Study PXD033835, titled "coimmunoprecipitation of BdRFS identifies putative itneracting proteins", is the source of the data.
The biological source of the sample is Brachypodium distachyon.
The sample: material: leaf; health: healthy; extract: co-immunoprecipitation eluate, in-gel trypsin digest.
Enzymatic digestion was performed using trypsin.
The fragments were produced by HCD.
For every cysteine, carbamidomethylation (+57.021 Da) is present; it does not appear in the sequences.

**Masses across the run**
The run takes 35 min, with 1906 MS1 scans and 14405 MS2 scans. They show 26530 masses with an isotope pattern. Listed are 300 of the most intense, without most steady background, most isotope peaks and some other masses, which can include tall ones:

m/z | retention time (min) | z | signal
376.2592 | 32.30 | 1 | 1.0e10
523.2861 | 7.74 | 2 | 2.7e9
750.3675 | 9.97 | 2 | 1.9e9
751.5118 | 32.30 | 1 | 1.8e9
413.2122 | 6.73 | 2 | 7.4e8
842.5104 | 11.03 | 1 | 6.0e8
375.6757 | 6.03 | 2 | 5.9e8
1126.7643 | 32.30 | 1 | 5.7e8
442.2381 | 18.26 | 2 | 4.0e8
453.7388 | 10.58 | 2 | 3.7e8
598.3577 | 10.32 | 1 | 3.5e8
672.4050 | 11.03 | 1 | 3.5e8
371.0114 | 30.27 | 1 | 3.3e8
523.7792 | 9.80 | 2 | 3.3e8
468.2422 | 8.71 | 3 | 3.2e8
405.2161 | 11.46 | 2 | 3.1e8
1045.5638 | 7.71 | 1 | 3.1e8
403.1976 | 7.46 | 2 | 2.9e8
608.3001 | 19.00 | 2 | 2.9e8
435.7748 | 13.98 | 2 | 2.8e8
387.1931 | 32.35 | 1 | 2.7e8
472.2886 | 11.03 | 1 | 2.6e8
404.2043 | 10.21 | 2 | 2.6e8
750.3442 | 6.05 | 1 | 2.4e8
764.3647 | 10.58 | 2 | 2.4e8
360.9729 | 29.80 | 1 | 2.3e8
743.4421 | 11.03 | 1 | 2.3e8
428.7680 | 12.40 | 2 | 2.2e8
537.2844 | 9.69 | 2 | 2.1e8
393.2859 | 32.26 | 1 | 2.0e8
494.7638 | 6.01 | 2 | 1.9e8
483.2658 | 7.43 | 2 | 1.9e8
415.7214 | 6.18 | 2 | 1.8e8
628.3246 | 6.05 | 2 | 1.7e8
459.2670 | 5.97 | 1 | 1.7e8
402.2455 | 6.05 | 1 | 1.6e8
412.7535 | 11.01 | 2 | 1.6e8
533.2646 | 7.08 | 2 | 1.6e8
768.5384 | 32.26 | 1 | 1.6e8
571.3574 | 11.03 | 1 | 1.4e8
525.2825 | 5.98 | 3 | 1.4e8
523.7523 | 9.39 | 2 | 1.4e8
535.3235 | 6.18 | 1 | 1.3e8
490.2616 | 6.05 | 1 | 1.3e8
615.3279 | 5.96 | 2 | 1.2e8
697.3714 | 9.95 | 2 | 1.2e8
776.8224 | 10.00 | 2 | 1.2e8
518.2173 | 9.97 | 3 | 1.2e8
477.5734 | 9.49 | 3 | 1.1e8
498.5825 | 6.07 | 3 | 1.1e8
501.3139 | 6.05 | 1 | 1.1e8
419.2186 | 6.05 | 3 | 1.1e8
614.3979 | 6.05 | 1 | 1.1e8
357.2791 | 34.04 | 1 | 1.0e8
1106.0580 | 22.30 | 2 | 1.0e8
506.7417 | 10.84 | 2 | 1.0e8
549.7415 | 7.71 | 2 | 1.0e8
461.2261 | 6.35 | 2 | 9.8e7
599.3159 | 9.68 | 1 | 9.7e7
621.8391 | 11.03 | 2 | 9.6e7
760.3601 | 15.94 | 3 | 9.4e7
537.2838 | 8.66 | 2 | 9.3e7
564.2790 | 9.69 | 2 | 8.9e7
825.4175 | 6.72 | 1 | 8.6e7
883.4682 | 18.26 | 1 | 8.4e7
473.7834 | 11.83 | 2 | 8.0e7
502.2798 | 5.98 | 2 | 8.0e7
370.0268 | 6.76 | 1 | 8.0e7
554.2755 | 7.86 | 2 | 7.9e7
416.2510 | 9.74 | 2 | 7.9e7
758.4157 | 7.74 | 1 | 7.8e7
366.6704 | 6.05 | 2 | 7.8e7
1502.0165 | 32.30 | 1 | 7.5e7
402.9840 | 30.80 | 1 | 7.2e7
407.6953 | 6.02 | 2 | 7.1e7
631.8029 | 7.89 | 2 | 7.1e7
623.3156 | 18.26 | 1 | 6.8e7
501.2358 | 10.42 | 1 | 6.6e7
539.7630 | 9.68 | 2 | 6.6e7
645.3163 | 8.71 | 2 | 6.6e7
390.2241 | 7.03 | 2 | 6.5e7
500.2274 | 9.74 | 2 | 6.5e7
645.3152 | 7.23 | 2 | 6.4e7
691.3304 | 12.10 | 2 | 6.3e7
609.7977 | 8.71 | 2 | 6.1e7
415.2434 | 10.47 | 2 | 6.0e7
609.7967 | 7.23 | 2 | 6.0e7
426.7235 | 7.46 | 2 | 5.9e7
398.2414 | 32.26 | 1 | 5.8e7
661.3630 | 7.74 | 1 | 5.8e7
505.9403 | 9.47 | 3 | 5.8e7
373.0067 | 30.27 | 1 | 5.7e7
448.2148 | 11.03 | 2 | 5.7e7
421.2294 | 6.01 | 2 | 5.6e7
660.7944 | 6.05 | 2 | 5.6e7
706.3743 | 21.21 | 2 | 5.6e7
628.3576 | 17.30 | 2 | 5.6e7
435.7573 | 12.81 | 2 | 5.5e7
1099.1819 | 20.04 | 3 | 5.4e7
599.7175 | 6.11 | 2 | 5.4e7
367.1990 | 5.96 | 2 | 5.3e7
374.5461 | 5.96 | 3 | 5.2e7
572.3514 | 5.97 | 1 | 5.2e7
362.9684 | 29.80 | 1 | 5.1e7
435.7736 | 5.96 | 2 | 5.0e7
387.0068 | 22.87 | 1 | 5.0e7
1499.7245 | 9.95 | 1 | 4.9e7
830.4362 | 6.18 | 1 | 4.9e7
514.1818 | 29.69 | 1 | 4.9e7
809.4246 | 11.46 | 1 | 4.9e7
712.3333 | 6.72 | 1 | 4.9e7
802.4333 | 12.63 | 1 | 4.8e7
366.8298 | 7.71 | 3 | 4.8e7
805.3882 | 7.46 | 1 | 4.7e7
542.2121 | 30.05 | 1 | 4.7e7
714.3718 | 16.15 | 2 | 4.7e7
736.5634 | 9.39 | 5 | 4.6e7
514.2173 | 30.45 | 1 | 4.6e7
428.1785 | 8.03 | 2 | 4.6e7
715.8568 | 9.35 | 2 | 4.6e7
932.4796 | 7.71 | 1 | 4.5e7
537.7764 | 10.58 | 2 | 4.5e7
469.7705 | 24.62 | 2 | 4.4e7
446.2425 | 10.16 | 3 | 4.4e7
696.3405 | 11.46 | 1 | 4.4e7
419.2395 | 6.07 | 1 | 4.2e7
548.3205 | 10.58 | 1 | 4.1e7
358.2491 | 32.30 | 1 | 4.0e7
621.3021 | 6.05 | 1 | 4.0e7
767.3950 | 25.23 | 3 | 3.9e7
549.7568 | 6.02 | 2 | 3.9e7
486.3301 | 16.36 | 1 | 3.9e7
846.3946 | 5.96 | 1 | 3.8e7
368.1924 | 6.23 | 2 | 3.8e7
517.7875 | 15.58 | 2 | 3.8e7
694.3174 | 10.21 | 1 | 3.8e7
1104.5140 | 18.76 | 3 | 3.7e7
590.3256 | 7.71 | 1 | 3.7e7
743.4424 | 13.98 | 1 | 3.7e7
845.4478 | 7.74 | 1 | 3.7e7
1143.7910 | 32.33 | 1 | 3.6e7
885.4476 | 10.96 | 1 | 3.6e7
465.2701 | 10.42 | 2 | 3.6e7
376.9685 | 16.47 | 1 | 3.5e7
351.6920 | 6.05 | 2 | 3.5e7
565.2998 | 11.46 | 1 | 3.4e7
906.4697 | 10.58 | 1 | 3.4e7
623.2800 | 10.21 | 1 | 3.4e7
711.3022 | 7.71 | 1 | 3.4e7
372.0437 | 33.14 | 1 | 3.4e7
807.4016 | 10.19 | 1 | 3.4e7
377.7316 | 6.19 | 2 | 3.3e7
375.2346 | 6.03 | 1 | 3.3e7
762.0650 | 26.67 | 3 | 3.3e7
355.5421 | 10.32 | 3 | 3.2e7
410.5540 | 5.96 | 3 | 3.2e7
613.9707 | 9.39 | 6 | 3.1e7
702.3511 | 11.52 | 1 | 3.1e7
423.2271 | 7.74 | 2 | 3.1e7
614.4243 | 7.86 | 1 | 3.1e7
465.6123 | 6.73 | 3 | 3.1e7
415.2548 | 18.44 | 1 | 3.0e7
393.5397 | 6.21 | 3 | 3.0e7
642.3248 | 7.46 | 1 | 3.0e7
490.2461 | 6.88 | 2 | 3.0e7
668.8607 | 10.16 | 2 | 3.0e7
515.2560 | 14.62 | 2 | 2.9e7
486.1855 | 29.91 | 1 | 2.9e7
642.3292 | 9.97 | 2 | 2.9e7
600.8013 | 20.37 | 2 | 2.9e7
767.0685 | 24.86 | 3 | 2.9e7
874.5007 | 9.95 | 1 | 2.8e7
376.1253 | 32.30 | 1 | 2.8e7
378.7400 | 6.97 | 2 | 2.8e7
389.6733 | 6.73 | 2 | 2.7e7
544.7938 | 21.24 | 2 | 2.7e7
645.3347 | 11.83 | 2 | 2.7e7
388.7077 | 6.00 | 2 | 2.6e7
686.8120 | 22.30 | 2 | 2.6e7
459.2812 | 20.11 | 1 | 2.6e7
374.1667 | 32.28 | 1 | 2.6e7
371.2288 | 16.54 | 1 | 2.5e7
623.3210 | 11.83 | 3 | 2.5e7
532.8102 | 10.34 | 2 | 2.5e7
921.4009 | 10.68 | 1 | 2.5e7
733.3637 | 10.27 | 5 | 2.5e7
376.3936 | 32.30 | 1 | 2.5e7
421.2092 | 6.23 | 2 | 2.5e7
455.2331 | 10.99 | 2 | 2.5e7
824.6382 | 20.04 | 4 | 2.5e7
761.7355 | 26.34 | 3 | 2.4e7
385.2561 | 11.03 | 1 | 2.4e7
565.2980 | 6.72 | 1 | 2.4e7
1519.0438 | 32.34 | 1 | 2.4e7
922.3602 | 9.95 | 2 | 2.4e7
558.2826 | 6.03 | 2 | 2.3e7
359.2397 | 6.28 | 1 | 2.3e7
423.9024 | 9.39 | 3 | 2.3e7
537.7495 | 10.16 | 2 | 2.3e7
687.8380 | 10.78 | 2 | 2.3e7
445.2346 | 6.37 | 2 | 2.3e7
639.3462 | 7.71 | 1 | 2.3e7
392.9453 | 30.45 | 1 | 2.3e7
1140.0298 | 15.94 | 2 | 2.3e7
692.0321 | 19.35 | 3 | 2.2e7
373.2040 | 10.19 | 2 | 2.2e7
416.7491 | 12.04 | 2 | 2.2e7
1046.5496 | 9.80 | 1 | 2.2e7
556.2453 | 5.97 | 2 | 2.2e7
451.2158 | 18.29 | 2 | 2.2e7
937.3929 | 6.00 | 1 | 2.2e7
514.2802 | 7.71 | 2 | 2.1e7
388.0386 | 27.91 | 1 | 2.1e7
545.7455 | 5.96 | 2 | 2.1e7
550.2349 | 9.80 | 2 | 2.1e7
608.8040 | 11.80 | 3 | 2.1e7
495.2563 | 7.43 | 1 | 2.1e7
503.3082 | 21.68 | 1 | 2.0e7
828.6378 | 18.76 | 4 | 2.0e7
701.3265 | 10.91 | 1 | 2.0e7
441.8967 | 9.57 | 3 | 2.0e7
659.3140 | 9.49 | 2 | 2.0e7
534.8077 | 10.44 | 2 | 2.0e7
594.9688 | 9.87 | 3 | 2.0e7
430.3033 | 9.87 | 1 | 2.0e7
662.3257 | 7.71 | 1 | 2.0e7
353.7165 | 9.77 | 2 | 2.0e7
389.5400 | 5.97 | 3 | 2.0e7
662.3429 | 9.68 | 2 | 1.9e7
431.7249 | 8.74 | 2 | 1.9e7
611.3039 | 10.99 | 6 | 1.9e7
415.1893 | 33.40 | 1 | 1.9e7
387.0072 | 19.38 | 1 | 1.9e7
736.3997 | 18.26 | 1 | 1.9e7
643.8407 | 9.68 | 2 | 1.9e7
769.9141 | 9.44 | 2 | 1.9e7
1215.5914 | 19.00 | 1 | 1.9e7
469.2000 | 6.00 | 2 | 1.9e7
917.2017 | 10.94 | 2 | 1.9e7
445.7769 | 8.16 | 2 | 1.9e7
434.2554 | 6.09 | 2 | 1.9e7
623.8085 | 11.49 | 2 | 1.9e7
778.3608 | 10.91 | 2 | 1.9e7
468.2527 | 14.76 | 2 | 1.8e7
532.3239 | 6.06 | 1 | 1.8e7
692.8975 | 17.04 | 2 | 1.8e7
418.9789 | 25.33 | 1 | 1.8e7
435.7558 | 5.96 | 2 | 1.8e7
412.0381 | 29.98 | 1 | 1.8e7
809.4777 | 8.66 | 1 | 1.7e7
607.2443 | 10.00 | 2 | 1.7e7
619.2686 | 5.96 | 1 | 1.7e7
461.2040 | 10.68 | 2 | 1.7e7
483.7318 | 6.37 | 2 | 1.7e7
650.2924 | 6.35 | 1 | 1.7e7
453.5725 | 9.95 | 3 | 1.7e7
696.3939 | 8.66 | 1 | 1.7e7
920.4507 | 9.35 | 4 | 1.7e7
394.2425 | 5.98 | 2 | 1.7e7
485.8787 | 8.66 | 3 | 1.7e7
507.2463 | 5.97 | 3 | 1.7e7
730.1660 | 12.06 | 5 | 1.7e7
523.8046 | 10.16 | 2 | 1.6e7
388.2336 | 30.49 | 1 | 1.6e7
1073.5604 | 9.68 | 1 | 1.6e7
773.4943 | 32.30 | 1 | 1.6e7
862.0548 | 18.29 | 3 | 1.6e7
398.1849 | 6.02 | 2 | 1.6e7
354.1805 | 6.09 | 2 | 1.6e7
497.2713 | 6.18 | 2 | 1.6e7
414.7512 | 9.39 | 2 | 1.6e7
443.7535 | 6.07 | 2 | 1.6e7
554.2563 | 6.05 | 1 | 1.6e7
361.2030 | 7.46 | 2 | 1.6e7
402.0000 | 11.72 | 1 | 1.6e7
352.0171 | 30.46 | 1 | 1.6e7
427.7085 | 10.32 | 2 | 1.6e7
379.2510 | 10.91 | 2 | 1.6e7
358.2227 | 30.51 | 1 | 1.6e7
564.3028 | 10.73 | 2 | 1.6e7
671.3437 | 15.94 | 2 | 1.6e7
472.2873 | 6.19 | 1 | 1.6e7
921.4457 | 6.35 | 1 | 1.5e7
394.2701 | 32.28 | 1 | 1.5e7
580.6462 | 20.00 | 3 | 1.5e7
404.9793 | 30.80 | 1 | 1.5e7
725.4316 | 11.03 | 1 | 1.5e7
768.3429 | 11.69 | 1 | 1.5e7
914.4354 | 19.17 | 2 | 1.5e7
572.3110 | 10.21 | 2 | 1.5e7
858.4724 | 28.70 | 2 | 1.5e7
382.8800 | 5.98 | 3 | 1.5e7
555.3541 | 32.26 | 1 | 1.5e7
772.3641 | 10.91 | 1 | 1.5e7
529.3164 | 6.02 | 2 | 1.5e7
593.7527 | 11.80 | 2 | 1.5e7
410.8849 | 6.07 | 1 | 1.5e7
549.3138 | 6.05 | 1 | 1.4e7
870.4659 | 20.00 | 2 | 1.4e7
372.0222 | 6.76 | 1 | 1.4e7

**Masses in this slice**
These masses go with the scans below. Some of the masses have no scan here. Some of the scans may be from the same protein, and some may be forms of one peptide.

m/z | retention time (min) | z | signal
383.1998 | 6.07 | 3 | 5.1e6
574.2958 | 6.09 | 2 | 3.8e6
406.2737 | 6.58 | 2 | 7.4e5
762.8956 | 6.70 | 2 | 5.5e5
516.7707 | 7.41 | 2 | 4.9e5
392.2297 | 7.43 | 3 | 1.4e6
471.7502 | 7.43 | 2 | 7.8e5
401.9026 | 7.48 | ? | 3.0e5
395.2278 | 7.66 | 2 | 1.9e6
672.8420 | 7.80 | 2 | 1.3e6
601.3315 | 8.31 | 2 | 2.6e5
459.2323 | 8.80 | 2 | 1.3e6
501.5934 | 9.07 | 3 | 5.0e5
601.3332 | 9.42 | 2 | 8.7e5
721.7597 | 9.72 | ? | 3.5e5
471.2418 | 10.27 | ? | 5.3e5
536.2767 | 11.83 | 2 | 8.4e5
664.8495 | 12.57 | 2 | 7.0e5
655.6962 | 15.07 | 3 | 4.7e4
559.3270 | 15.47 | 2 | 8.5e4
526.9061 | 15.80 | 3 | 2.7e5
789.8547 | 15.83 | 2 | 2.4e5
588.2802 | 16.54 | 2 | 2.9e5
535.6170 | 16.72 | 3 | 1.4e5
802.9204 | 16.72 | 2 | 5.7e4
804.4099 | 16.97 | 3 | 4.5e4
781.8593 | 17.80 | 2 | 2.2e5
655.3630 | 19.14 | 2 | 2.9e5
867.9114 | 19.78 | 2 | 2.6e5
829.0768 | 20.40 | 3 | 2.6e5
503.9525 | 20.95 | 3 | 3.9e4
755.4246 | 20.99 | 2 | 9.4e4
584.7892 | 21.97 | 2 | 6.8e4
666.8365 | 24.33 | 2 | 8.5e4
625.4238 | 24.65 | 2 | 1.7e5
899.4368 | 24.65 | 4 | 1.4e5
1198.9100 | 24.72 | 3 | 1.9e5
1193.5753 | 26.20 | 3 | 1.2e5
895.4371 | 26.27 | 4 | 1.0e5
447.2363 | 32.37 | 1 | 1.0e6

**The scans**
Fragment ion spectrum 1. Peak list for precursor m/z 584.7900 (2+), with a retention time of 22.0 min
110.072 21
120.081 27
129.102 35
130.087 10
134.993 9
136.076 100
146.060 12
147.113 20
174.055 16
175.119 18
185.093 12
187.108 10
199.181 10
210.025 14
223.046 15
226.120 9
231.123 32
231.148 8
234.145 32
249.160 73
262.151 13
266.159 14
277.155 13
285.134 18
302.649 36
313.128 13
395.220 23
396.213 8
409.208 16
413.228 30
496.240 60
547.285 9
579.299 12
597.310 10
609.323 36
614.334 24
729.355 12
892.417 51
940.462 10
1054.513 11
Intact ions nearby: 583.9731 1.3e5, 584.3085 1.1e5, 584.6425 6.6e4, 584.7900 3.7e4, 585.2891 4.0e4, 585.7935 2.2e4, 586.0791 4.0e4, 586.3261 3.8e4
ID: YIYDLYYR
Posterior probability: 95%
Source protein: G10 protein (LOC100827472, I1HIX9)
Ion assignments: imm(Y) at 136.076 | y1 at 175.119 | a2 at 249.160 | b2 at 277.155 | y4-NH3 at 597.310 | y4 at 614.334 | y5 at 729.355 | y6 at 892.417

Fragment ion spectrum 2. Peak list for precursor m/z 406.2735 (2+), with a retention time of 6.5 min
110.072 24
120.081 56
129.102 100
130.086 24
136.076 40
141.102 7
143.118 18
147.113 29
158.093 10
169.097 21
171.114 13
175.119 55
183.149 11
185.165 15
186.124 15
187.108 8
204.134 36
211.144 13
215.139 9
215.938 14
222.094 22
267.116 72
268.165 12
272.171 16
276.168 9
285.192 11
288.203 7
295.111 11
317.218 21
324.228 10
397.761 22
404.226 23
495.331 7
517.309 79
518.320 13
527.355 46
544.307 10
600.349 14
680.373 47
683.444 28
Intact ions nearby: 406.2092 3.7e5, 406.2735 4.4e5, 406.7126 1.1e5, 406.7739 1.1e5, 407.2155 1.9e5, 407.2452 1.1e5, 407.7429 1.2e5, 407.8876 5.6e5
ID: KGVPLLGK
Posterior probability: 99%
Source protein: J domain-containing protein (LOC100821453, A0A0Q3HEU6)
Ion assignments: y1-H2O at 129.102 | y1-NH3 at 130.086 | y1 at 147.113 | b2-NH3 at 169.097 | b2 at 186.124 | y2-NH3 at 187.108 | y2 at 204.134 | b3-NH3 at 268.165 | b3 at 285.192 | y3 at 317.218 | int PLL at 324.228 | p-NH3 2+ at 397.761 | b5 at 495.331 | y5 at 527.355 | y7 at 683.444

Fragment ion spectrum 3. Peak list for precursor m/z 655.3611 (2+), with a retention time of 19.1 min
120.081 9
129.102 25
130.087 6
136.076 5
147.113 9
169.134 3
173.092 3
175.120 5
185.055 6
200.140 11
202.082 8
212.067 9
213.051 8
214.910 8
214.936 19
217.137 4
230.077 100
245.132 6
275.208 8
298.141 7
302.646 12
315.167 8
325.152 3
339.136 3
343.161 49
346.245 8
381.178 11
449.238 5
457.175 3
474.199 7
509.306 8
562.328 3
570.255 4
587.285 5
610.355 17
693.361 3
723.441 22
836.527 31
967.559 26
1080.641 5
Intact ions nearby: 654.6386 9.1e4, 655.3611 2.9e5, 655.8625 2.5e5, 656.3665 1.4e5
ID: DNLMLITYAKK
Posterior probability: 99%
Source protein: RRM domain-containing protein (LOC100841222, I1HLM8)
Ion assignments: y1-H2O at 129.102 | y1-NH3 at 130.087 | imm(Y) at 136.076 | y1 at 147.113 | int AK at 200.140 | a2 at 202.082 | b2-H2O at 212.067 | b2-NH3 at 213.051 | int LM-CO at 217.137 | b2 at 230.077 | int LM at 245.132 | y2 at 275.208 | a3 at 315.167 | b3-H2O at 325.152 | b3 at 343.161 | y3 at 346.245 | int ITYA at 449.238 | b4-NH3 at 457.175 | b4 at 474.199 | y4 at 509.306 | b5-NH3 at 570.255 | b5 at 587.285 | y5 at 610.355 | y6 at 723.441 | y7 at 836.527 | y8 at 967.559 | y9 at 1080.641

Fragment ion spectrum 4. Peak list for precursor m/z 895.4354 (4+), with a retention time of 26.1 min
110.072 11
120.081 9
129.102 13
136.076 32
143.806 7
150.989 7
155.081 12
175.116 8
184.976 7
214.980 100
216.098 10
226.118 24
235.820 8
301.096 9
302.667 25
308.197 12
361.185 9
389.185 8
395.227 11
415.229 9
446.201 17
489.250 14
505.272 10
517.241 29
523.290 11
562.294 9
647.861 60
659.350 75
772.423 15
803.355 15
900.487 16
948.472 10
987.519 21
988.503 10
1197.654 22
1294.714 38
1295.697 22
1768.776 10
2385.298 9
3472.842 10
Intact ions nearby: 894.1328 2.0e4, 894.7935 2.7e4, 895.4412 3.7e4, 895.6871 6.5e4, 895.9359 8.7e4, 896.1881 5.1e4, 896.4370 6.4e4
ID: EQHHDVSQGTLGMNAYPGAYGAPPLSQLPFGGGPK
Posterior probability: 90%
Source protein: RRM domain-containing protein (LOC100841222, I1HLM8)
Ion assignments: imm(H) at 110.072 | imm(F) at 120.081 | y1-H2O at 129.102 | imm(Y) at 136.076 | int PG at 155.081 | int SQ at 216.098 | int PGA at 226.118 | int PPL at 308.197 | int PPLS at 395.227 | y5 at 415.229 | int NAYP at 446.201 | int PGAYGA at 517.241 | int PPLSQ at 523.290 | y6 at 562.294 | y13 2+ at 647.861 | y7 at 659.350 | y8 at 772.423 | b15 2+ at 803.355 | y9 at 900.487 | y10 at 987.519 | y12 at 1197.654 | y13 at 1294.714 | b16 at 1768.776

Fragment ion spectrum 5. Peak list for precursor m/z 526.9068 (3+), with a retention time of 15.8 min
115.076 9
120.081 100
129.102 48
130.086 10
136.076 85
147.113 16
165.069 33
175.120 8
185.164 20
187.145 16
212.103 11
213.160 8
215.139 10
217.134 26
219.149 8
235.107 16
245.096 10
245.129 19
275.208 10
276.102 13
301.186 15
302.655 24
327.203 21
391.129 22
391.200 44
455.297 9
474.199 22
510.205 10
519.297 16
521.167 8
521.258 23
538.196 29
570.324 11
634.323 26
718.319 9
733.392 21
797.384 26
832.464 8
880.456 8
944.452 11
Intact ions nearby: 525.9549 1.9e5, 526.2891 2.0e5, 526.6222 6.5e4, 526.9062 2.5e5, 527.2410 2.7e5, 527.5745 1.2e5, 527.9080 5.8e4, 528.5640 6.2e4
ID: M(ox)QDFPFYDKPM(ox)K
Posterior probability: 99%
Source protein: RRM domain-containing protein (LOC100841222, I1HLM8)
Ion assignments: imm(F) at 120.081 | y1-H2O at 129.102 | y1-NH3 at 130.086 | imm(Y) at 136.076 | y1 at 147.113 | b2-CH4SO at 212.103 | int FP-CO at 217.134 | int PM(ox) at 245.096 | int FP at 245.129 | b2 at 276.102 | y3-CH4SO at 327.203 | b3 at 391.129 | y3 at 391.200 | y4-CH4SO at 455.297 | b4-CH4SO at 474.199 | a4 at 510.205 | y4 at 519.297 | b4-NH3 at 521.167 | y8 2+ at 521.258 | b4 at 538.196 | y5-CH4SO at 570.324 | y5 at 634.323 | b6-CH4SO at 718.319 | y6-CH4SO at 733.392 | y6 at 797.384 | y7-CH4SO at 880.456 | y7 at 944.452

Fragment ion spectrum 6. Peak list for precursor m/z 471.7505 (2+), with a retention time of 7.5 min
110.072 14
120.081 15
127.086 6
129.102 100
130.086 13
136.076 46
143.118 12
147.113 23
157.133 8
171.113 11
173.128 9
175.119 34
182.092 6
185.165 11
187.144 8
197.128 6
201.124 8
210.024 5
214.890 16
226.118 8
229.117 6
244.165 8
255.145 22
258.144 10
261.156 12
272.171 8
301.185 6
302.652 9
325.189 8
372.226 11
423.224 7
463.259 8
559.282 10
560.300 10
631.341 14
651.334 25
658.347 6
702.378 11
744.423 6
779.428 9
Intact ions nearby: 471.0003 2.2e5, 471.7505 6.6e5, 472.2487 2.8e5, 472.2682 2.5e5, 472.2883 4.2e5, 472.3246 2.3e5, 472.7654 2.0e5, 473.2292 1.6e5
ID: KYDLEFK
Posterior probability: 50%
Source protein: phosphopyruvate hydratase (LOC100844007, I1H746), if the peptide is right
Ion assignments: imm(F) at 120.081 | y1-H2O at 129.102 | y1-NH3 at 130.086 | imm(Y) at 136.076 | y1 at 147.113 | y3 at 423.224 | y5 at 651.334

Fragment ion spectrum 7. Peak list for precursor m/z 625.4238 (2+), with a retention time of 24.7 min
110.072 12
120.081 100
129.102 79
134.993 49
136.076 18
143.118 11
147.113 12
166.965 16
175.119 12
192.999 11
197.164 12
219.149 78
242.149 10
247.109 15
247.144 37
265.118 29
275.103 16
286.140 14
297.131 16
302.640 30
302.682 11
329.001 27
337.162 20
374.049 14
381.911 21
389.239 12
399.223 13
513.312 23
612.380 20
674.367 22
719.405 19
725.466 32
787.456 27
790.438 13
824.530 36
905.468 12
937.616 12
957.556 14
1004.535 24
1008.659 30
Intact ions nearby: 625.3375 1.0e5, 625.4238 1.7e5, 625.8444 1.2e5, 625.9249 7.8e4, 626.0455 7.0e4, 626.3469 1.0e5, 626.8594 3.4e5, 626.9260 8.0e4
ID: KLAIVLVGLPAR
Posterior probability: 99%
Source protein: CBM20 domain-containing protein (LOC100828289, I1HLG1)
Ion assignments: y1 at 175.119 | y5 at 513.312 | y6 at 612.380 | y7 at 725.466 | y8 at 824.530 | y9 at 937.616 | y10 at 1008.659

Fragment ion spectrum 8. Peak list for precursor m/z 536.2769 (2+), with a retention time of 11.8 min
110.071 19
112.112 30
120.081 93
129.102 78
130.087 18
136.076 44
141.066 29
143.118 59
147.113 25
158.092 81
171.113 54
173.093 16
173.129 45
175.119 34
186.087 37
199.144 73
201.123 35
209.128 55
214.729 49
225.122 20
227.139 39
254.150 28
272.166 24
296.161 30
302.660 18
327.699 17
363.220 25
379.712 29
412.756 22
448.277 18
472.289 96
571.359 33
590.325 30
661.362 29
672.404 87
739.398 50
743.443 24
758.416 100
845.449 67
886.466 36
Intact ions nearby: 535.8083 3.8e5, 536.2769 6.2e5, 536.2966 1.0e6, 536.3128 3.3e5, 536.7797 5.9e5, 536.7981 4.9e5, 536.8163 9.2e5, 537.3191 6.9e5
ID: NAFYQSTIK
Posterior probability: 99%
Source protein: 26S proteasome regulatory subunit RPN7 (LOC100826927, I1IZ04)
Ion assignments: imm(F) at 120.081 | y1-H2O at 129.102 | y1-NH3 at 130.087 | imm(Y) at 136.076 | y1 at 147.113 | a2 at 158.092 | b2 at 186.087 | y4 at 448.277 | y6 at 739.398 | y7 at 886.466

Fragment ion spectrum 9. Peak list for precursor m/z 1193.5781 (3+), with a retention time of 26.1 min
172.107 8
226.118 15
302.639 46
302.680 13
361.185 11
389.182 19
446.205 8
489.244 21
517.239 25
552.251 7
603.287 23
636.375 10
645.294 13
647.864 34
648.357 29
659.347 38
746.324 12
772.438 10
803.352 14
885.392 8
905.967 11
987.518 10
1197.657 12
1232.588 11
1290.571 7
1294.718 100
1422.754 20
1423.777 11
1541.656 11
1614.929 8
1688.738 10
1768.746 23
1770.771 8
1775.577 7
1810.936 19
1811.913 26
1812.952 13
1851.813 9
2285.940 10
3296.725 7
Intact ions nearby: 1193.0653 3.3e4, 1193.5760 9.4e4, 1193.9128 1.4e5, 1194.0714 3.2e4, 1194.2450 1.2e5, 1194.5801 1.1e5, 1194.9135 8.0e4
The same neutral mass as scan 4, at another charge and at about the same time. Recurring here: scan 4's b15 2+, b16, y7, y8, y10, y12, y13 and y13 2+.
ID: EQHHDVSQGTLGMNAYPGAYGAPPLSQLPFGGGPK
Posterior probability: 90%
Source protein: RRM domain-containing protein (LOC100841222, I1HLM8)
Ion assignments: int PGA at 226.118 | int AYPG at 389.182 | int PGAYGA at 517.239 | b12 2+ at 645.294 | y13 2+ at 647.864 | y7 at 659.347 | b6 at 746.324 | y8 at 772.438 | b15 2+ at 803.352 | y19 2+ at 905.967 | y10 at 987.518 | y12 at 1197.657 | b11 at 1232.588 | y13 at 1294.718 | y15 at 1422.754 | b16 at 1768.746 | y19 at 1810.936

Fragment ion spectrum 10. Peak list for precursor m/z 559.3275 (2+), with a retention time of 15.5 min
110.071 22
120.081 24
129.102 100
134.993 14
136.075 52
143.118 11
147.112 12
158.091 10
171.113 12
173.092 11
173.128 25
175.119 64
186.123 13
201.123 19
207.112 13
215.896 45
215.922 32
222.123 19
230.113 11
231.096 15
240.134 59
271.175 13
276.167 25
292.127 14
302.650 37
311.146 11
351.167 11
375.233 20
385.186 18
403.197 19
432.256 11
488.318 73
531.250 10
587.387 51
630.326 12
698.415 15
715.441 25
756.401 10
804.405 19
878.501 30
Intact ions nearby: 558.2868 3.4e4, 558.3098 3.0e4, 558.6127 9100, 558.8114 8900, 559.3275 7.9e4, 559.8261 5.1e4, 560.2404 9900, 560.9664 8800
ID: (pyro)-QKYQVLVTR
Posterior probability: 99%
Source protein: Glabrous enhancer-binding protein-like DBD domain-containing protein (LOC100839453, I1IQM5)
Ion assignments: imm(Y) at 136.075 | y1-NH3 at 158.091 | int VT-CO at 173.128 | y1 at 175.119 | int VT at 201.123 | b2-H2O at 222.123 | b2 at 240.134 | y2 at 276.167 | int YQ at 292.127 | y3 at 375.233 | b3-H2O at 385.186 | b3 at 403.197 | y4 at 488.318 | b4 at 531.250 | y5 at 587.387 | b5 at 630.326 | y6-NH3 at 698.415 | y6 at 715.441 | y7 at 878.501

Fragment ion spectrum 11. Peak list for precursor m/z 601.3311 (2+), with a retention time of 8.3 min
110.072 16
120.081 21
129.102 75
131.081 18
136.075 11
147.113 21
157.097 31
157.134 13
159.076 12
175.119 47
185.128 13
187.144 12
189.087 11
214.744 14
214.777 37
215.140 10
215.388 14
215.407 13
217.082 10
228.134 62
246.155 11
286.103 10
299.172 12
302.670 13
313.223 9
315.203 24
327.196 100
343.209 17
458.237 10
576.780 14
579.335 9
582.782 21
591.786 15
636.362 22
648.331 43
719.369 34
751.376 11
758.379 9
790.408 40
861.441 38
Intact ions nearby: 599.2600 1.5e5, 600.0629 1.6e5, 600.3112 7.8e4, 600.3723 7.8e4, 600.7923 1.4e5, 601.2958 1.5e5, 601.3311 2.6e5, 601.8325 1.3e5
ID: GVALAAAGGGSGSVK
Posterior probability: 99%
Source protein: Uncharacterized protein (LOC100833314, I1IJL2)
Ion assignments: a2 at 129.102 | y1 at 147.113 | b2 at 157.097 | b3 at 228.134 | y3-H2O at 315.203 | y8 at 648.331 | y9 at 719.369 | y10 at 790.408 | y11 at 861.441

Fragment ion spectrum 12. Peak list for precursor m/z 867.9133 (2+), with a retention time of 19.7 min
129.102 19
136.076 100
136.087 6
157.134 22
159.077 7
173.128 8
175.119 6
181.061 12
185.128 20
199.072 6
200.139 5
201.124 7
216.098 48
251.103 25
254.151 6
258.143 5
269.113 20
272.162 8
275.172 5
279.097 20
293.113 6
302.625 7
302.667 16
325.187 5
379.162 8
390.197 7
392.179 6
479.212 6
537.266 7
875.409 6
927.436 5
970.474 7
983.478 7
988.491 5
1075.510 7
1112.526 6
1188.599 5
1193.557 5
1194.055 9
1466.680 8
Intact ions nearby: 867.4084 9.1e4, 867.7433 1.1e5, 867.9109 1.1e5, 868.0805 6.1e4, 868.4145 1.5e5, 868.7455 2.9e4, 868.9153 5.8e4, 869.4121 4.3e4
ID: LASASDDKSISLYDYS
Posterior probability: 90%
Source protein: Uncharacterized protein (LOC100833314, I1IJL2)
Ion assignments: imm(Y) at 136.076 | a2 at 157.134 | int AS at 159.077 | int SI-CO at 173.128 | b2 at 185.128 | int SI at 201.124 | y2-H2O at 251.103 | b3-H2O at 254.151 | y2 at 269.113 | b3 at 272.162 | int YD at 279.097 | b4-H2O at 325.187 | int LYD at 392.179 | int SLYD at 479.212 | b9 at 875.409 | b10-H2O at 970.474 | b10 at 988.491 | b11 at 1075.510 | b12 at 1188.599 | b14 at 1466.680

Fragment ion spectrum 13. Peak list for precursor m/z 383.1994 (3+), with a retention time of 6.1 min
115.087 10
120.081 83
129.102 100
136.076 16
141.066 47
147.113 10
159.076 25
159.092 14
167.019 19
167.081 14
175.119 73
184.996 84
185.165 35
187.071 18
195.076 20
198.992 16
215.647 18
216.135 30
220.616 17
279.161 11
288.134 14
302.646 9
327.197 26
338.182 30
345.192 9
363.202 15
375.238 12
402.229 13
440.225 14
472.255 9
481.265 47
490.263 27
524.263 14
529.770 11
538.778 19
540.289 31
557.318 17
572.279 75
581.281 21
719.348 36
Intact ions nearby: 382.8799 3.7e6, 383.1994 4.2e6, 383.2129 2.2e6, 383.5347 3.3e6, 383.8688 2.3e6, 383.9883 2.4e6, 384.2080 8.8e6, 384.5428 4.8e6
ID: ADGTFVPRER
Posterior probability: 99%
Source protein: RRM domain-containing protein (LOC100841222, I1HLM8)
Ion assignments: imm(F) at 120.081 | a2 at 159.076 | y1 at 175.119 | b2 at 187.071 | y4 2+ at 279.161 | y6 2+ at 402.229 | y8-H2O 2+ at 472.255 | y8 2+ at 481.265 | y9-H2O 2+ at 529.770 | y9 2+ at 538.778 | y4-NH3 at 540.289 | y4 at 557.318

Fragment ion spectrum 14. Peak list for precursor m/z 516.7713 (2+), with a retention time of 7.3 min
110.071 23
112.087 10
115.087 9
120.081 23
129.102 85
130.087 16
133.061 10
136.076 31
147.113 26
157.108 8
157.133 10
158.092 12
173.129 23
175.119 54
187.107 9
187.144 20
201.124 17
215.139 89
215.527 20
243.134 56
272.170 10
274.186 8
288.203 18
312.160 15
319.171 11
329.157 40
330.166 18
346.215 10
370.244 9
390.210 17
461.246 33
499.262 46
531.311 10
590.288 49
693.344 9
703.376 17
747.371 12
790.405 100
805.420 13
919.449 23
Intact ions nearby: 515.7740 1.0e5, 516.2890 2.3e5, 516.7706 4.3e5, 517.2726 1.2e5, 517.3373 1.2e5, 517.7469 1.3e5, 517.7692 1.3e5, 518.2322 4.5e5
ID: IESIEAAGSR
Posterior probability: 99%
Source protein: BAH domain-containing protein (LOC100825334, I1H2Z1)
Ion assignments: imm(R-NH3) at 112.087 | y1-H2O at 157.108 | y1-NH3 at 158.092 | int SI-CO at 173.129 | y1 at 175.119 | int SI at 201.124 | a2 at 215.139 | b2 at 243.134 | y3 at 319.171 | b3 at 330.166 | y4 at 390.210 | y5 at 461.246 | y6 at 590.288 | y7 at 703.376 | y8 at 790.405 | y9 at 919.449

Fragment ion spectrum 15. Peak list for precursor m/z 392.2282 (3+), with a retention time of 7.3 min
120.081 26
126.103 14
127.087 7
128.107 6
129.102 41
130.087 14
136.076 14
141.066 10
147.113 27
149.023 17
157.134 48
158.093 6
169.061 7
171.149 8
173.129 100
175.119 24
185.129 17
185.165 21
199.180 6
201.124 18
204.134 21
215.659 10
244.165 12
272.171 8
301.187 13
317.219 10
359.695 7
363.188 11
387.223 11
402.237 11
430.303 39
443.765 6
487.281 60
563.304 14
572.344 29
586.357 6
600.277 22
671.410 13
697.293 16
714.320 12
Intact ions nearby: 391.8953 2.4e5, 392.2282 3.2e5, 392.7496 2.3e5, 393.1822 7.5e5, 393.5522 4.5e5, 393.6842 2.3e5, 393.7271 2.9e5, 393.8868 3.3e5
ID: SKVSPLSLSEK
Posterior probability: 90%
Source protein: Small ribosomal subunit protein uS14c (rps14, B3TN49)
Ion assignments: y1-H2O at 129.102 | y1-NH3 at 130.087 | y1 at 147.113 | y3 at 363.188 | y7 2+ at 387.223 | b4 at 402.237 | y5 at 563.304

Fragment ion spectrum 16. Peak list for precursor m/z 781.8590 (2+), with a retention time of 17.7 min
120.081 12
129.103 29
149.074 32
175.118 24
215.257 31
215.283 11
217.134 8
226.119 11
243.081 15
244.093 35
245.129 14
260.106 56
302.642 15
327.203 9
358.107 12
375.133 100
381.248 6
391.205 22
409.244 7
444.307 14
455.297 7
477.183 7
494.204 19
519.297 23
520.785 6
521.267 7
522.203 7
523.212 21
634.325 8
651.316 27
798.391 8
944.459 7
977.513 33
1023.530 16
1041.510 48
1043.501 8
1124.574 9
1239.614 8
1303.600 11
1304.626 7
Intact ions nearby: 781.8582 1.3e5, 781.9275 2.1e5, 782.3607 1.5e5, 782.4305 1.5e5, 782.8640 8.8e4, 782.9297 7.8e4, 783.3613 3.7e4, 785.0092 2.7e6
Relative to scan 5, this peptide measures about 16.00 Da lighter. Recurring here: scan 5's y3, y4, y5, y7 and y8 2+. Moved by the same mass: that scan's b2 to 260.106, b3 to 375.133, b4 to 522.203.
ID: MQDFPFYDKPM(ox)K
Posterior probability: 99%
Source protein: RRM domain-containing protein (LOC100841222, I1HLM8)
Ion assignments: imm(F) at 120.081 | y1-H2O at 129.103 | int FP-CO at 217.134 | b2-NH3 at 243.081 | int QD at 244.093 | int FP at 245.129 | b2 at 260.106 | y3-CH4SO at 327.203 | b3-NH3 at 358.107 | b3 at 375.133 | y3 at 391.205 | y4-CH4SO at 455.297 | a4 at 494.204 | y4 at 519.297 | y8 2+ at 521.267 | b4 at 522.203 | y5 at 634.325 | int PFYDK at 651.316 | y7 at 944.459 | y8-CH4SO at 977.513 | y8 at 1041.510 | y9-CH4SO at 1124.574 | y10-CH4SO at 1239.614 | y10 at 1303.600

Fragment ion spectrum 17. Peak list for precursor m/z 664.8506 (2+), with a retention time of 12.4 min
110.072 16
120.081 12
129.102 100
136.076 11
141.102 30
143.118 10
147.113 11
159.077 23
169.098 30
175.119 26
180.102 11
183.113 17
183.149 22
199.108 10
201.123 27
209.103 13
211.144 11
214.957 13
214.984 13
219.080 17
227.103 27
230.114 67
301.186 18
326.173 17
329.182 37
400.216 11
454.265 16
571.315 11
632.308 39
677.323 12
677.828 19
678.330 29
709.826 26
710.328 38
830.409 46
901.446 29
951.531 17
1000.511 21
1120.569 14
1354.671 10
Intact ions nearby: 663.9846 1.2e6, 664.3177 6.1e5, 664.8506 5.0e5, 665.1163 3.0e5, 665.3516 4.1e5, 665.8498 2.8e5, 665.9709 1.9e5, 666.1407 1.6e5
ID: SAAVVAPTPEQMK
Posterior probability: 99%
Source protein: Glabrous enhancer-binding protein-like DBD domain-containing protein (LOC100839453, I1IQM5)
Ion assignments: y1-H2O at 129.102 | y1 at 147.113 | b2 at 159.077 | b3 at 230.114 | a4 at 301.186 | b4 at 329.182 | y5 at 632.308 | y7 at 830.409 | y8 at 901.446 | y9 at 1000.511

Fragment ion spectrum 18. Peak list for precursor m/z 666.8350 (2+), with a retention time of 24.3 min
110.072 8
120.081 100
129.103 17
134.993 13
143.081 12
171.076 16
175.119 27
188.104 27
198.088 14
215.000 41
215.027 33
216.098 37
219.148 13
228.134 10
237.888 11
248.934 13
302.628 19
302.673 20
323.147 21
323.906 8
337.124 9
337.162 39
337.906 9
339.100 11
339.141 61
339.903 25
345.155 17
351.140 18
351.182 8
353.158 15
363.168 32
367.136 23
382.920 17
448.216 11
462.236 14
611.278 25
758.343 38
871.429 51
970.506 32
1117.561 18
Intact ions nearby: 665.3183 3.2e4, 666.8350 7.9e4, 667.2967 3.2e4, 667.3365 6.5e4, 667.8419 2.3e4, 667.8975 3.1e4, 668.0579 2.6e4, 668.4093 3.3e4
ID: NTFVIFYSGER
Posterior probability: 99%
Source protein: V-type proton ATPase subunit a (LOC100835973, I1H7E4)
Ion assignments: imm(F) at 120.081 | y1 at 175.119 | a2 at 188.104 | b2-H2O at 198.088 | b2 at 216.098 | b3-H2O at 345.155 | b3 at 363.168 | y4 at 448.216 | b4 at 462.236 | y5 at 611.278 | y6 at 758.343 | y7 at 871.429 | y8 at 970.506 | y9 at 1117.561

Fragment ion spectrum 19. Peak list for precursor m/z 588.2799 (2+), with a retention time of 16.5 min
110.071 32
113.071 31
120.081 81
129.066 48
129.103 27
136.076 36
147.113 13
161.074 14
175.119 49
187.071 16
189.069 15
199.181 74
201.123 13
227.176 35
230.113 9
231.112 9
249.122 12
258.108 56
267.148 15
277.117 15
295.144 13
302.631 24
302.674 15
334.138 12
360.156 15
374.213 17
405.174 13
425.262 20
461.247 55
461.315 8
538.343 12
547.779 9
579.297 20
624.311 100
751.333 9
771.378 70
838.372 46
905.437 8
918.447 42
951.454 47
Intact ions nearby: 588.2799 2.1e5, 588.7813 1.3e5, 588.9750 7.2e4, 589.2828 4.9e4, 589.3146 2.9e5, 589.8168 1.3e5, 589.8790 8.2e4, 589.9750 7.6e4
ID: AGEFFYSAQR
Posterior probability: 99%
Source protein: V-type proton ATPase subunit a (LOC100835973, I1H7E4)
Ion assignments: imm(F) at 120.081 | b2 at 129.066 | imm(Y) at 136.076 | y1 at 175.119 | int GE at 187.071 | a3 at 230.113 | int EF-CO at 249.122 | b3 at 258.108 | int FF-CO at 267.148 | int EF at 277.117 | int FF at 295.144 | int GEF at 334.138 | y3 at 374.213 | b4 at 405.174 | y4 at 461.247 | y5 at 624.311 | y6 at 771.378 | y7 at 918.447

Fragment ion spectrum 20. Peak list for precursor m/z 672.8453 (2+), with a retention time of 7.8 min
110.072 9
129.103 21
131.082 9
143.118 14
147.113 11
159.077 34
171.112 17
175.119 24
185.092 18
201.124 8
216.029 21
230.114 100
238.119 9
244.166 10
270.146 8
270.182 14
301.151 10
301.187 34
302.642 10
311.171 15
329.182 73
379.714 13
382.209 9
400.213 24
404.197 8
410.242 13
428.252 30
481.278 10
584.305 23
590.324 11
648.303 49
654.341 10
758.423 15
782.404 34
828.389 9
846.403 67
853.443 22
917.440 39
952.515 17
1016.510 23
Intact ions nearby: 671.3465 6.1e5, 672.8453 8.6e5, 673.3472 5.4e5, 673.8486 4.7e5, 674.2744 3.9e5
Against scan 17, the neutral mass is about 15.99 Da heavier. The peaks in common include that scan's b2, b3, b4 and y1. Shifted by that mass: that scan's y5 to 648.303, y7 to 846.403, y8 to 917.440, y9 to 1016.510.
ID: SAAVVAPTPEQM(ox)K
Posterior probability: 99%
Source protein: Glabrous enhancer-binding protein-like DBD domain-containing protein (LOC100839453, I1IQM5)
Ion assignments: y1-H2O at 129.103 | a2 at 131.082 | int AV-CO at 143.118 | y1 at 147.113 | b2 at 159.077 | int AV at 171.112 | b3 at 230.114 | int APT at 270.146 | int AVV at 270.182 | a4 at 301.187 | b4-H2O at 311.171 | b4 at 329.182 | y3-H2O at 404.197 | b5-H2O at 410.242 | b5 at 428.252 | b6-H2O at 481.278 | y5-CH4SO at 584.305 | y5 at 648.303 | y7-CH4SO at 782.404 | y7-H2O at 828.389 | y7 at 846.403 | y8-CH4SO at 853.443 | y8 at 917.440 | y9-CH4SO at 952.515 | y9 at 1016.510

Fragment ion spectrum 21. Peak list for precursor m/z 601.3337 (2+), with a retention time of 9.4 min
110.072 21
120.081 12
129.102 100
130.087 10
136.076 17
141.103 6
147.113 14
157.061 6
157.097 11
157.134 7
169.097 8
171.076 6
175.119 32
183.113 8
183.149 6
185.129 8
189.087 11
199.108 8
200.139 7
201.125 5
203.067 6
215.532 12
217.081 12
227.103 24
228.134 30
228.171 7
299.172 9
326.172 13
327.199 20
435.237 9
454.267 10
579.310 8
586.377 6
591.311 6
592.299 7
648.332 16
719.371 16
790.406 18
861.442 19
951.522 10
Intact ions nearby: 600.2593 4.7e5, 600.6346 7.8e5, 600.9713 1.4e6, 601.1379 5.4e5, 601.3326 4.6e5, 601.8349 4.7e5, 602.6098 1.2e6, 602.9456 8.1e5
Same precursor as scan 11. The peaks in common include that scan's b2, b3, y1, y8, y9, y10 and y11.
ID: GVALAAAGGGSGSVK
Posterior probability: 99%
Source protein: Uncharacterized protein (LOC100833314, I1IJL2)
Ion assignments: a2 at 129.102 | y1-NH3 at 130.087 | y1 at 147.113 | b2 at 157.097 | int AL-CO at 157.134 | int AL at 185.129 | a3 at 200.139 | b3 at 228.134 | y2-H2O at 228.171 | y7 at 591.311 | y8 at 648.332 | y9 at 719.371 | y10 at 790.406 | y11 at 861.442

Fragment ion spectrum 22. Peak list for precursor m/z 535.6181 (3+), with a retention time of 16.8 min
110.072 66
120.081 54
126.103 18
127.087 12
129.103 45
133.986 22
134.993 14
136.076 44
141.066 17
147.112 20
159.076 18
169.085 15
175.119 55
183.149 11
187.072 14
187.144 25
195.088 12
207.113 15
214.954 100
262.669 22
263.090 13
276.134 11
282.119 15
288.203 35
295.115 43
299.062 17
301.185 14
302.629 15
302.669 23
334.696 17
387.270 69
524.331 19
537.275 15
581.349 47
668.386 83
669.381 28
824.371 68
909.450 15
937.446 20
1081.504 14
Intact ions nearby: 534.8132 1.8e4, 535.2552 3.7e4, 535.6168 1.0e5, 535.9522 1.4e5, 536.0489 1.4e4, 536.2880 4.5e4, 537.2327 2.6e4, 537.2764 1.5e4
ID: ANYRDFGLSGHVLR
Posterior probability: 99%
Source protein: Small ribosomal subunit protein uS14c (rps14, B3TN49)
Ion assignments: imm(H) at 110.072 | imm(F) at 120.081 | imm(Y) at 136.076 | y1 at 175.119 | int GH at 195.088 | y4 2+ at 262.669 | int SGH at 282.119 | y2 at 288.203 | y6 2+ at 334.696 | y3 at 387.270 | y4 at 524.331 | y5 at 581.349 | y6 at 668.386 | b7 at 824.371 | b8 at 937.446 | b10 at 1081.504

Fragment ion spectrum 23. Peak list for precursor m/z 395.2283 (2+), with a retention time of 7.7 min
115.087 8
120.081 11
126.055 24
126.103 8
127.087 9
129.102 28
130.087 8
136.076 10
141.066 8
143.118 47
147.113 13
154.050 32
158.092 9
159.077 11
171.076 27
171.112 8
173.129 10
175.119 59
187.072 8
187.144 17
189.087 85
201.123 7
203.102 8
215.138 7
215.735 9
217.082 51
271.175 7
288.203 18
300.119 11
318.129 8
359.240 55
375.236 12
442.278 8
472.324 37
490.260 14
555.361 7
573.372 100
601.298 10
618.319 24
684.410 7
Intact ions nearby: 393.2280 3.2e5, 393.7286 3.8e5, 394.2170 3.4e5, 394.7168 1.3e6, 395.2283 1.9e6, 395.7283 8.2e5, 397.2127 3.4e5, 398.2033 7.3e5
ID: SETLAIR
Posterior probability: 99%
Source protein: Uncharacterized protein (LOC100836125, I1HT69)
Ion assignments: y1-NH3 at 158.092 | y1 at 175.119 | int TL-CO at 187.144 | a2 at 189.087 | int TL at 215.138 | b2 at 217.082 | y2-NH3 at 271.175 | y2 at 288.203 | b3-H2O at 300.119 | b3 at 318.129 | y3 at 359.240 | y4 at 472.324 | y5-H2O at 555.361 | y5 at 573.372 | y6-H2O at 684.410

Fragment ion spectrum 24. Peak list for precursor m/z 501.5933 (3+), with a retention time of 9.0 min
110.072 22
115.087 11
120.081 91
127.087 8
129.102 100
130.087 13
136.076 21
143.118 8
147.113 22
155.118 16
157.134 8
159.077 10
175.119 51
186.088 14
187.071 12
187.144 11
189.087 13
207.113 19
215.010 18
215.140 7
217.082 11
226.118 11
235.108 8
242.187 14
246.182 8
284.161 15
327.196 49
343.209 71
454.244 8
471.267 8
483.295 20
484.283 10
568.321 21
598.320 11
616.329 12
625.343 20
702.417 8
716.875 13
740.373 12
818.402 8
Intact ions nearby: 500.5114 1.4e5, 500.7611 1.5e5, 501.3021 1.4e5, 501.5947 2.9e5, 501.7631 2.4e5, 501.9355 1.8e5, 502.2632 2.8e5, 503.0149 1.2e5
ID: KIASESFDGPQPAR
Posterior probability: 75%
Ion assignments: imm(F) at 120.081 | y1 at 175.119 | b2 at 242.187 | y3 at 343.209 | y4-NH3 at 454.244 | y4 at 471.267 | y5 at 568.321 | b6-H2O at 598.320 | b6 at 616.329 | y6 at 625.343 | y7 at 740.373

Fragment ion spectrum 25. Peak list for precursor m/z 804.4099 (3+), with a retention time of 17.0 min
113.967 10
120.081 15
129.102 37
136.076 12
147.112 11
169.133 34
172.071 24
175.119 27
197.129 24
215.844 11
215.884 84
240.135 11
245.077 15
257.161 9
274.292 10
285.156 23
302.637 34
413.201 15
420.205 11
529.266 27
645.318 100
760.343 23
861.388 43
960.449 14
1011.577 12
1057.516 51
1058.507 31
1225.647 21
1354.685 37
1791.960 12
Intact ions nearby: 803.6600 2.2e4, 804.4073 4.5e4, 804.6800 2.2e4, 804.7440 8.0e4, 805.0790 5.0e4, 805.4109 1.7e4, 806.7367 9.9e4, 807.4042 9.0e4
ID: GNILLRQESVDEPVTDPQSGEK
Posterior probability: 99%
Source protein: V-type proton ATPase subunit a (LOC100835973, I1H7E4)
Ion assignments: y1-H2O at 129.102 | y1 at 147.112 | int PV-CO at 169.133 | b2 at 172.071 | int PV at 197.129 | int DE at 245.077 | a3 at 257.161 | b3 at 285.156 | int PVTD at 413.201 | y4 at 420.205 | y10 2+ at 529.266 | y6 at 645.318 | y7 at 760.343 | y8 at 861.388 | y9 at 960.449 | b9 at 1011.577 | y10 at 1057.516 | b11 at 1225.647 | b12 at 1354.685

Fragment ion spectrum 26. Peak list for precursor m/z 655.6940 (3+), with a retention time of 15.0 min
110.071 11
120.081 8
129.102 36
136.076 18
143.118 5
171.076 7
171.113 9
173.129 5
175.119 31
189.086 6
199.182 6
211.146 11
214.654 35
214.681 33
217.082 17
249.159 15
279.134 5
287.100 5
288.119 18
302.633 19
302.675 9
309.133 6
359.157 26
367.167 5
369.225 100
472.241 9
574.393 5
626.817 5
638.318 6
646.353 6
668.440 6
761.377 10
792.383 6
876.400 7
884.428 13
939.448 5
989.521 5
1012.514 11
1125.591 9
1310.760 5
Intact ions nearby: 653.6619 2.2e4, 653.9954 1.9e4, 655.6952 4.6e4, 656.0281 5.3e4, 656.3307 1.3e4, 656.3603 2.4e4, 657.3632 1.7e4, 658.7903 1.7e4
ID: SEAAIIKPISSRPMDPPR
Posterior probability: 90%
Source protein: Glabrous enhancer-binding protein-like DBD domain-containing protein (LOC100839453, I1IQM5)
Ion assignments: y1 at 175.119 | a2 at 189.086 | b2 at 217.082 | b3 at 288.119 | b4 at 359.157 | y3 at 369.225 | b5 at 472.241

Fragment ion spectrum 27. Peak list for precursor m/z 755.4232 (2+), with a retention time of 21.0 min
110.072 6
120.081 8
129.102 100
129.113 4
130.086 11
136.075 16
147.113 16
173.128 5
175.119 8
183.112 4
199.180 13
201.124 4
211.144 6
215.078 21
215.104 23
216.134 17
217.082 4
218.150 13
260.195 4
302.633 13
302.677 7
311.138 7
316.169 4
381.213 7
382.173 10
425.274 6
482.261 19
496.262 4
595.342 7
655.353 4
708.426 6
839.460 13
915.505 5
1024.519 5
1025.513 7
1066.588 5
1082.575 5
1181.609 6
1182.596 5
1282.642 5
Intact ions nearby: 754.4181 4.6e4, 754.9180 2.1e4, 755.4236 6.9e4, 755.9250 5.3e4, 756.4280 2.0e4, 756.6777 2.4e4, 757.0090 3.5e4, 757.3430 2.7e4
ID: ISKDNLMLITYAK
Posterior probability: 99%
Source protein: RRM domain-containing protein (LOC100841222, I1HLM8)
Ion assignments: y1-H2O at 129.102 | y1-NH3 at 130.086 | imm(Y) at 136.075 | y1 at 147.113 | a2 at 173.128 | b2-H2O at 183.112 | b2 at 201.124 | y2 at 218.150 | y3 at 381.213 | y4 at 482.261 | y5 at 595.342 | y11 2+ at 655.353 | y6 at 708.426 | y7 at 839.460 | b8 at 915.505 | y9 at 1066.588 | y10 at 1181.609

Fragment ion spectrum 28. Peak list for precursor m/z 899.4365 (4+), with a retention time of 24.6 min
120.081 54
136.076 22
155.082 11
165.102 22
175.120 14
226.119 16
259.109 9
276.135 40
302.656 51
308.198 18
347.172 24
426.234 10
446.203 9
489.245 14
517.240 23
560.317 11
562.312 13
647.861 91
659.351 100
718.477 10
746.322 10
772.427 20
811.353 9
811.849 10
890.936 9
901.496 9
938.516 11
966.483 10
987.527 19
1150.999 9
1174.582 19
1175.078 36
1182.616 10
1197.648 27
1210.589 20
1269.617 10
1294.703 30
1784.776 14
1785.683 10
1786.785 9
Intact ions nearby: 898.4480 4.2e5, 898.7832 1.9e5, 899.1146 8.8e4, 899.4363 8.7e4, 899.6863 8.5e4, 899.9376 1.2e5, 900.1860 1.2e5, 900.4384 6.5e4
Relative to scan 4, this peptide measures about 16.00 Da heavier. The peaks in common include that scan's y7, y8, y10, y12, y13 and y13 2+. Shifted by that mass, divided by the ion's charge: scan 4's b15 2+ to 811.353, b16 to 1784.776.
ID: EQHHDVSQGTLGM(ox)NAYPGAYGAPPLSQLPFGGGPK
Posterior probability: 60%
Source protein: RRM domain-containing protein (LOC100841222, I1HLM8), if the peptide is right
Ion assignments: imm(F) at 120.081 | imm(Y) at 136.076 | int PG at 155.082 | int PGA at 226.119 | int PPL at 308.198 | int PLSQ at 426.234 | int NAYP at 446.203 | int PGAYGA at 517.240 | y13 2+ at 647.861 | y7 at 659.351 | b6 at 746.322 | y8 at 772.427 | b15 2+ at 811.353 | b15 2+ M+1 at 811.849 | y10 at 987.527 | b22 2+ at 1150.999 | y12 at 1197.648 | y13 at 1294.703 | b16 at 1784.776

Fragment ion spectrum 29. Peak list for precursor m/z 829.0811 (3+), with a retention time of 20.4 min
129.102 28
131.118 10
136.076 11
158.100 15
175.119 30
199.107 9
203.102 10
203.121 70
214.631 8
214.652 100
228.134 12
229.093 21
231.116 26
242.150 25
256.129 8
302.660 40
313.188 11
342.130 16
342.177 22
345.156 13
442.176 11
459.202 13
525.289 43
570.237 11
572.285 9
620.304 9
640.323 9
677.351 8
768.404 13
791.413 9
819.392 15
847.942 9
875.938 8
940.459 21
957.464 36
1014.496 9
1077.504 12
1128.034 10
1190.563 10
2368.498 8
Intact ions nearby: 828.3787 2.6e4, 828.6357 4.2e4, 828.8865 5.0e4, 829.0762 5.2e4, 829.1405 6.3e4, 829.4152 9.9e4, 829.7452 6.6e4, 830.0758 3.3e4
ID: MVNNIYLNFDALHGDKDHGGVR
Posterior probability: 99%
Source protein: PH domain-containing protein (LOC100824481, I1HC41)
Ion assignments: imm(Y) at 136.076 | y1 at 175.119 | a2 at 203.121 | int NI at 228.134 | int NN at 229.093 | b2 at 231.116 | int NNI at 342.177 | b3 at 345.156 | b4-NH3 at 442.176 | b4 at 459.202 | y5 at 525.289 | b5 at 572.285 | y6 at 640.323 | y7 at 768.404 | y15 2+ at 819.392 | y16 2+ at 875.938 | y9 at 940.459 | y17 2+ at 957.464 | y10 at 1077.504 | y20 2+ at 1128.034

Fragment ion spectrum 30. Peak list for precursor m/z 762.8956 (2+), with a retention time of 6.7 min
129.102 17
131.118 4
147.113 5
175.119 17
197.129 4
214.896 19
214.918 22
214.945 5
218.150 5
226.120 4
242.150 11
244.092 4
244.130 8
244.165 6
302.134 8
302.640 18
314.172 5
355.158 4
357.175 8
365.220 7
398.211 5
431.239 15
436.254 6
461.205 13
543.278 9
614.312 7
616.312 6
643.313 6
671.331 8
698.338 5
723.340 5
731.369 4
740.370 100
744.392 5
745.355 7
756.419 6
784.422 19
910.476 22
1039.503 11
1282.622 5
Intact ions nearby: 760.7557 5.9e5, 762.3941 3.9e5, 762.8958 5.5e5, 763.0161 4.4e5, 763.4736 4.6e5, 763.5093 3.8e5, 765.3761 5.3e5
ID: unidentified

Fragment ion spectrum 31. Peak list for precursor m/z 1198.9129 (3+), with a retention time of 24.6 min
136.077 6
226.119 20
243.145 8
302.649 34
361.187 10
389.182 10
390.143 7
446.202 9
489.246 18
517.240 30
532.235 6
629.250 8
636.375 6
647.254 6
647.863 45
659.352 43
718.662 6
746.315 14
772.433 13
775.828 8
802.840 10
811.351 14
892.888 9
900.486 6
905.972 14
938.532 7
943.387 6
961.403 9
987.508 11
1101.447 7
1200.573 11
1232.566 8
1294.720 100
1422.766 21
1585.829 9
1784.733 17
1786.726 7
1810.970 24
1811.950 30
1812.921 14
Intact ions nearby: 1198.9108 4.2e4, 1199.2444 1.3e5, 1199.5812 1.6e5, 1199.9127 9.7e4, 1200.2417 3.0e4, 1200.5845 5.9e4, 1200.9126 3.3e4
Relative to scan 4, this peptide measures about 16.00 Da heavier. The peaks in common include that scan's y7, y8, y9, y10, y13 and y13 2+. Moved by the same mass, divided by the ion's charge: scan 4's b15 2+ to 811.351.
ID: EQHHDVSQGTLGM(ox)NAYPGAYGAPPLSQLPFGGGPK
Posterior probability: 90%
Source protein: RRM domain-containing protein (LOC100841222, I1HLM8)
Ion assignments: imm(Y) at 136.077 | int PGA at 226.119 | int AYPG at 389.182 | int GM(ox)NA at 390.143 | int NAYP at 446.202 | int PGAYGA at 517.240 | b4 at 532.235 | b5-H2O at 629.250 | b5 at 647.254 | y13 2+ at 647.863 | y7 at 659.352 | b6 at 746.315 | y8 at 772.433 | b14 2+ at 775.828 | b15-NH3 2+ at 802.840 | b15 2+ at 811.351 | b16 2+ at 892.888 | y9 at 900.486 | y19 2+ at 905.972 | b8-H2O at 943.387 | b8 at 961.403 | y10 at 987.508 | b10-H2O at 1101.447 | b11 at 1232.566 | y13 at 1294.720 | y15 at 1422.766 | y16 at 1585.829 | b16 at 1784.733 | y19 at 1810.970

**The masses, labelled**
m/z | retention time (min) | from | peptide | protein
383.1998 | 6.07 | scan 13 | ADGTFVPRER | RRM domain-containing protein (I1HLM8)
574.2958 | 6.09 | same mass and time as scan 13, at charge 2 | ADGTFVPRER | RRM domain-containing protein (I1HLM8)
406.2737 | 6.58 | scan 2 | KGVPLLGK | J domain-containing protein (A0A0Q3HEU6)
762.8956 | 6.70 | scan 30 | unlabelled | -
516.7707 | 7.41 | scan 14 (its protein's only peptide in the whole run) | IESIEAAGSR | BAH domain-containing protein (I1H2Z1) (rests on one peptide)
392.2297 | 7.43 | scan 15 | SKVSPLSLSEK | rps14
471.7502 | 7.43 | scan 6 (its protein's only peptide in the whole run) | KYDLEFK (uncertain) | phosphopyruvate hydratase (I1H746), if the peptide is right (rests on one peptide)
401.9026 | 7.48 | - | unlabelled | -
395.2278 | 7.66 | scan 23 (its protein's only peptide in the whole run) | SETLAIR | Uncharacterized protein (I1HT69) (rests on one peptide)
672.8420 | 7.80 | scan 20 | SAAVVAPTPEQM(ox)K | Glabrous enhancer-binding protein-like DBD domain-containing protein (I1IQM5)
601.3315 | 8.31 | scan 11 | GVALAAAGGGSGSVK | Uncharacterized protein (I1IJL2)
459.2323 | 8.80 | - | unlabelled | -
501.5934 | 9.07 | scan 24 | KIASESFDGPQPAR (uncertain) | -
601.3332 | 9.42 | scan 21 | GVALAAAGGGSGSVK | Uncharacterized protein (I1IJL2)
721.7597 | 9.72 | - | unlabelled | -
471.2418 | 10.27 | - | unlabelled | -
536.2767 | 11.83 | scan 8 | NAFYQSTIK | 26S proteasome regulatory subunit RPN7 (I1IZ04)
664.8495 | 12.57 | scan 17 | SAAVVAPTPEQMK | Glabrous enhancer-binding protein-like DBD domain-containing protein (I1IQM5)
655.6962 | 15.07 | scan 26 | SEAAIIKPISSRPMDPPR | Glabrous enhancer-binding protein-like DBD domain-containing protein (I1IQM5)
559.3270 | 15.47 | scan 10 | (pyro)-QKYQVLVTR | Glabrous enhancer-binding protein-like DBD domain-containing protein (I1IQM5)
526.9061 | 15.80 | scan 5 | M(ox)QDFPFYDKPM(ox)K | RRM domain-containing protein (I1HLM8)
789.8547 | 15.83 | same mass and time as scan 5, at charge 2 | M(ox)QDFPFYDKPM(ox)K | RRM domain-containing protein (I1HLM8)
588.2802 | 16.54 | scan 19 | AGEFFYSAQR | V-type proton ATPase subunit a (I1H7E4)
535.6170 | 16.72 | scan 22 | ANYRDFGLSGHVLR | rps14
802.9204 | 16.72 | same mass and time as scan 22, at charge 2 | ANYRDFGLSGHVLR | rps14
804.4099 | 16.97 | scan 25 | GNILLRQESVDEPVTDPQSGEK | V-type proton ATPase subunit a (I1H7E4)
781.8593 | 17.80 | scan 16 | MQDFPFYDKPM(ox)K | RRM domain-containing protein (I1HLM8)
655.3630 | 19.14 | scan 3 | DNLMLITYAKK | RRM domain-containing protein (I1HLM8)
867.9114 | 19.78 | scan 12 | LASASDDKSISLYDYS | Uncharacterized protein (I1IJL2)
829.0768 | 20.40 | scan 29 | MVNNIYLNFDALHGDKDHGGVR | PH domain-containing protein (I1HC41)
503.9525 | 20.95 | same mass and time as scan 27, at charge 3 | ISKDNLMLITYAK | RRM domain-containing protein (I1HLM8)
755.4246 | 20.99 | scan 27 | ISKDNLMLITYAK | RRM domain-containing protein (I1HLM8)
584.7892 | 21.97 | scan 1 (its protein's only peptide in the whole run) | YIYDLYYR | G10 protein (I1HIX9) (rests on one peptide)
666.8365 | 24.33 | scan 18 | NTFVIFYSGER | V-type proton ATPase subunit a (I1H7E4)
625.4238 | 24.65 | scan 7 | KLAIVLVGLPAR | CBM20 domain-containing protein (I1HLG1)
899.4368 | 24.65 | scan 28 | EQHHDVSQGTLGM(ox)NAYPGAYGAPPLSQLPFGGGPK (uncertain) | RRM domain-containing protein (I1HLM8), if the peptide is right
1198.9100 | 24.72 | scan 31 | EQHHDVSQGTLGM(ox)NAYPGAYGAPPLSQLPFGGGPK | RRM domain-containing protein (I1HLM8)
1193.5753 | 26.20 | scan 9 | EQHHDVSQGTLGMNAYPGAYGAPPLSQLPFGGGPK | RRM domain-containing protein (I1HLM8)
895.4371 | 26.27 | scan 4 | EQHHDVSQGTLGMNAYPGAYGAPPLSQLPFGGGPK | RRM domain-containing protein (I1HLM8)
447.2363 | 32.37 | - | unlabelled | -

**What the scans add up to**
- Scans 3, 4, 5, 9, 13, 16, 27 and 31: 5 peptides of RRM domain-containing protein (LOC100841222, I1HLM8). These scans cover residues 83-94, 108-117, 132-166 and 238-251 of its 251 residues. Scan 28 may belong here too.
- Scans 10, 17, 20 and 26: 3 peptides of Glabrous enhancer-binding protein-like DBD domain-containing protein (LOC100839453, I1IQM5). These scans cover residues 148-165, 181-193 and 257-265 of its 443 residues.
- Scans 11, 12 and 21: 2 peptides of Uncharacterized protein (LOC100833314, I1IJL2). These scans cover residues 116-130 and 307-322 of its 322 residues.
- Scans 15 and 22: 2 peptides of Small ribosomal subunit protein uS14c (rps14, B3TN49). These scans cover residues 33-43 and 74-87 of its 103 residues.
- Scans 18, 19 and 25: 3 peptides of V-type proton ATPase subunit a (LOC100835973, I1H7E4). These scans cover residues 142-151, 214-235 and 239-249 of its 821 residues.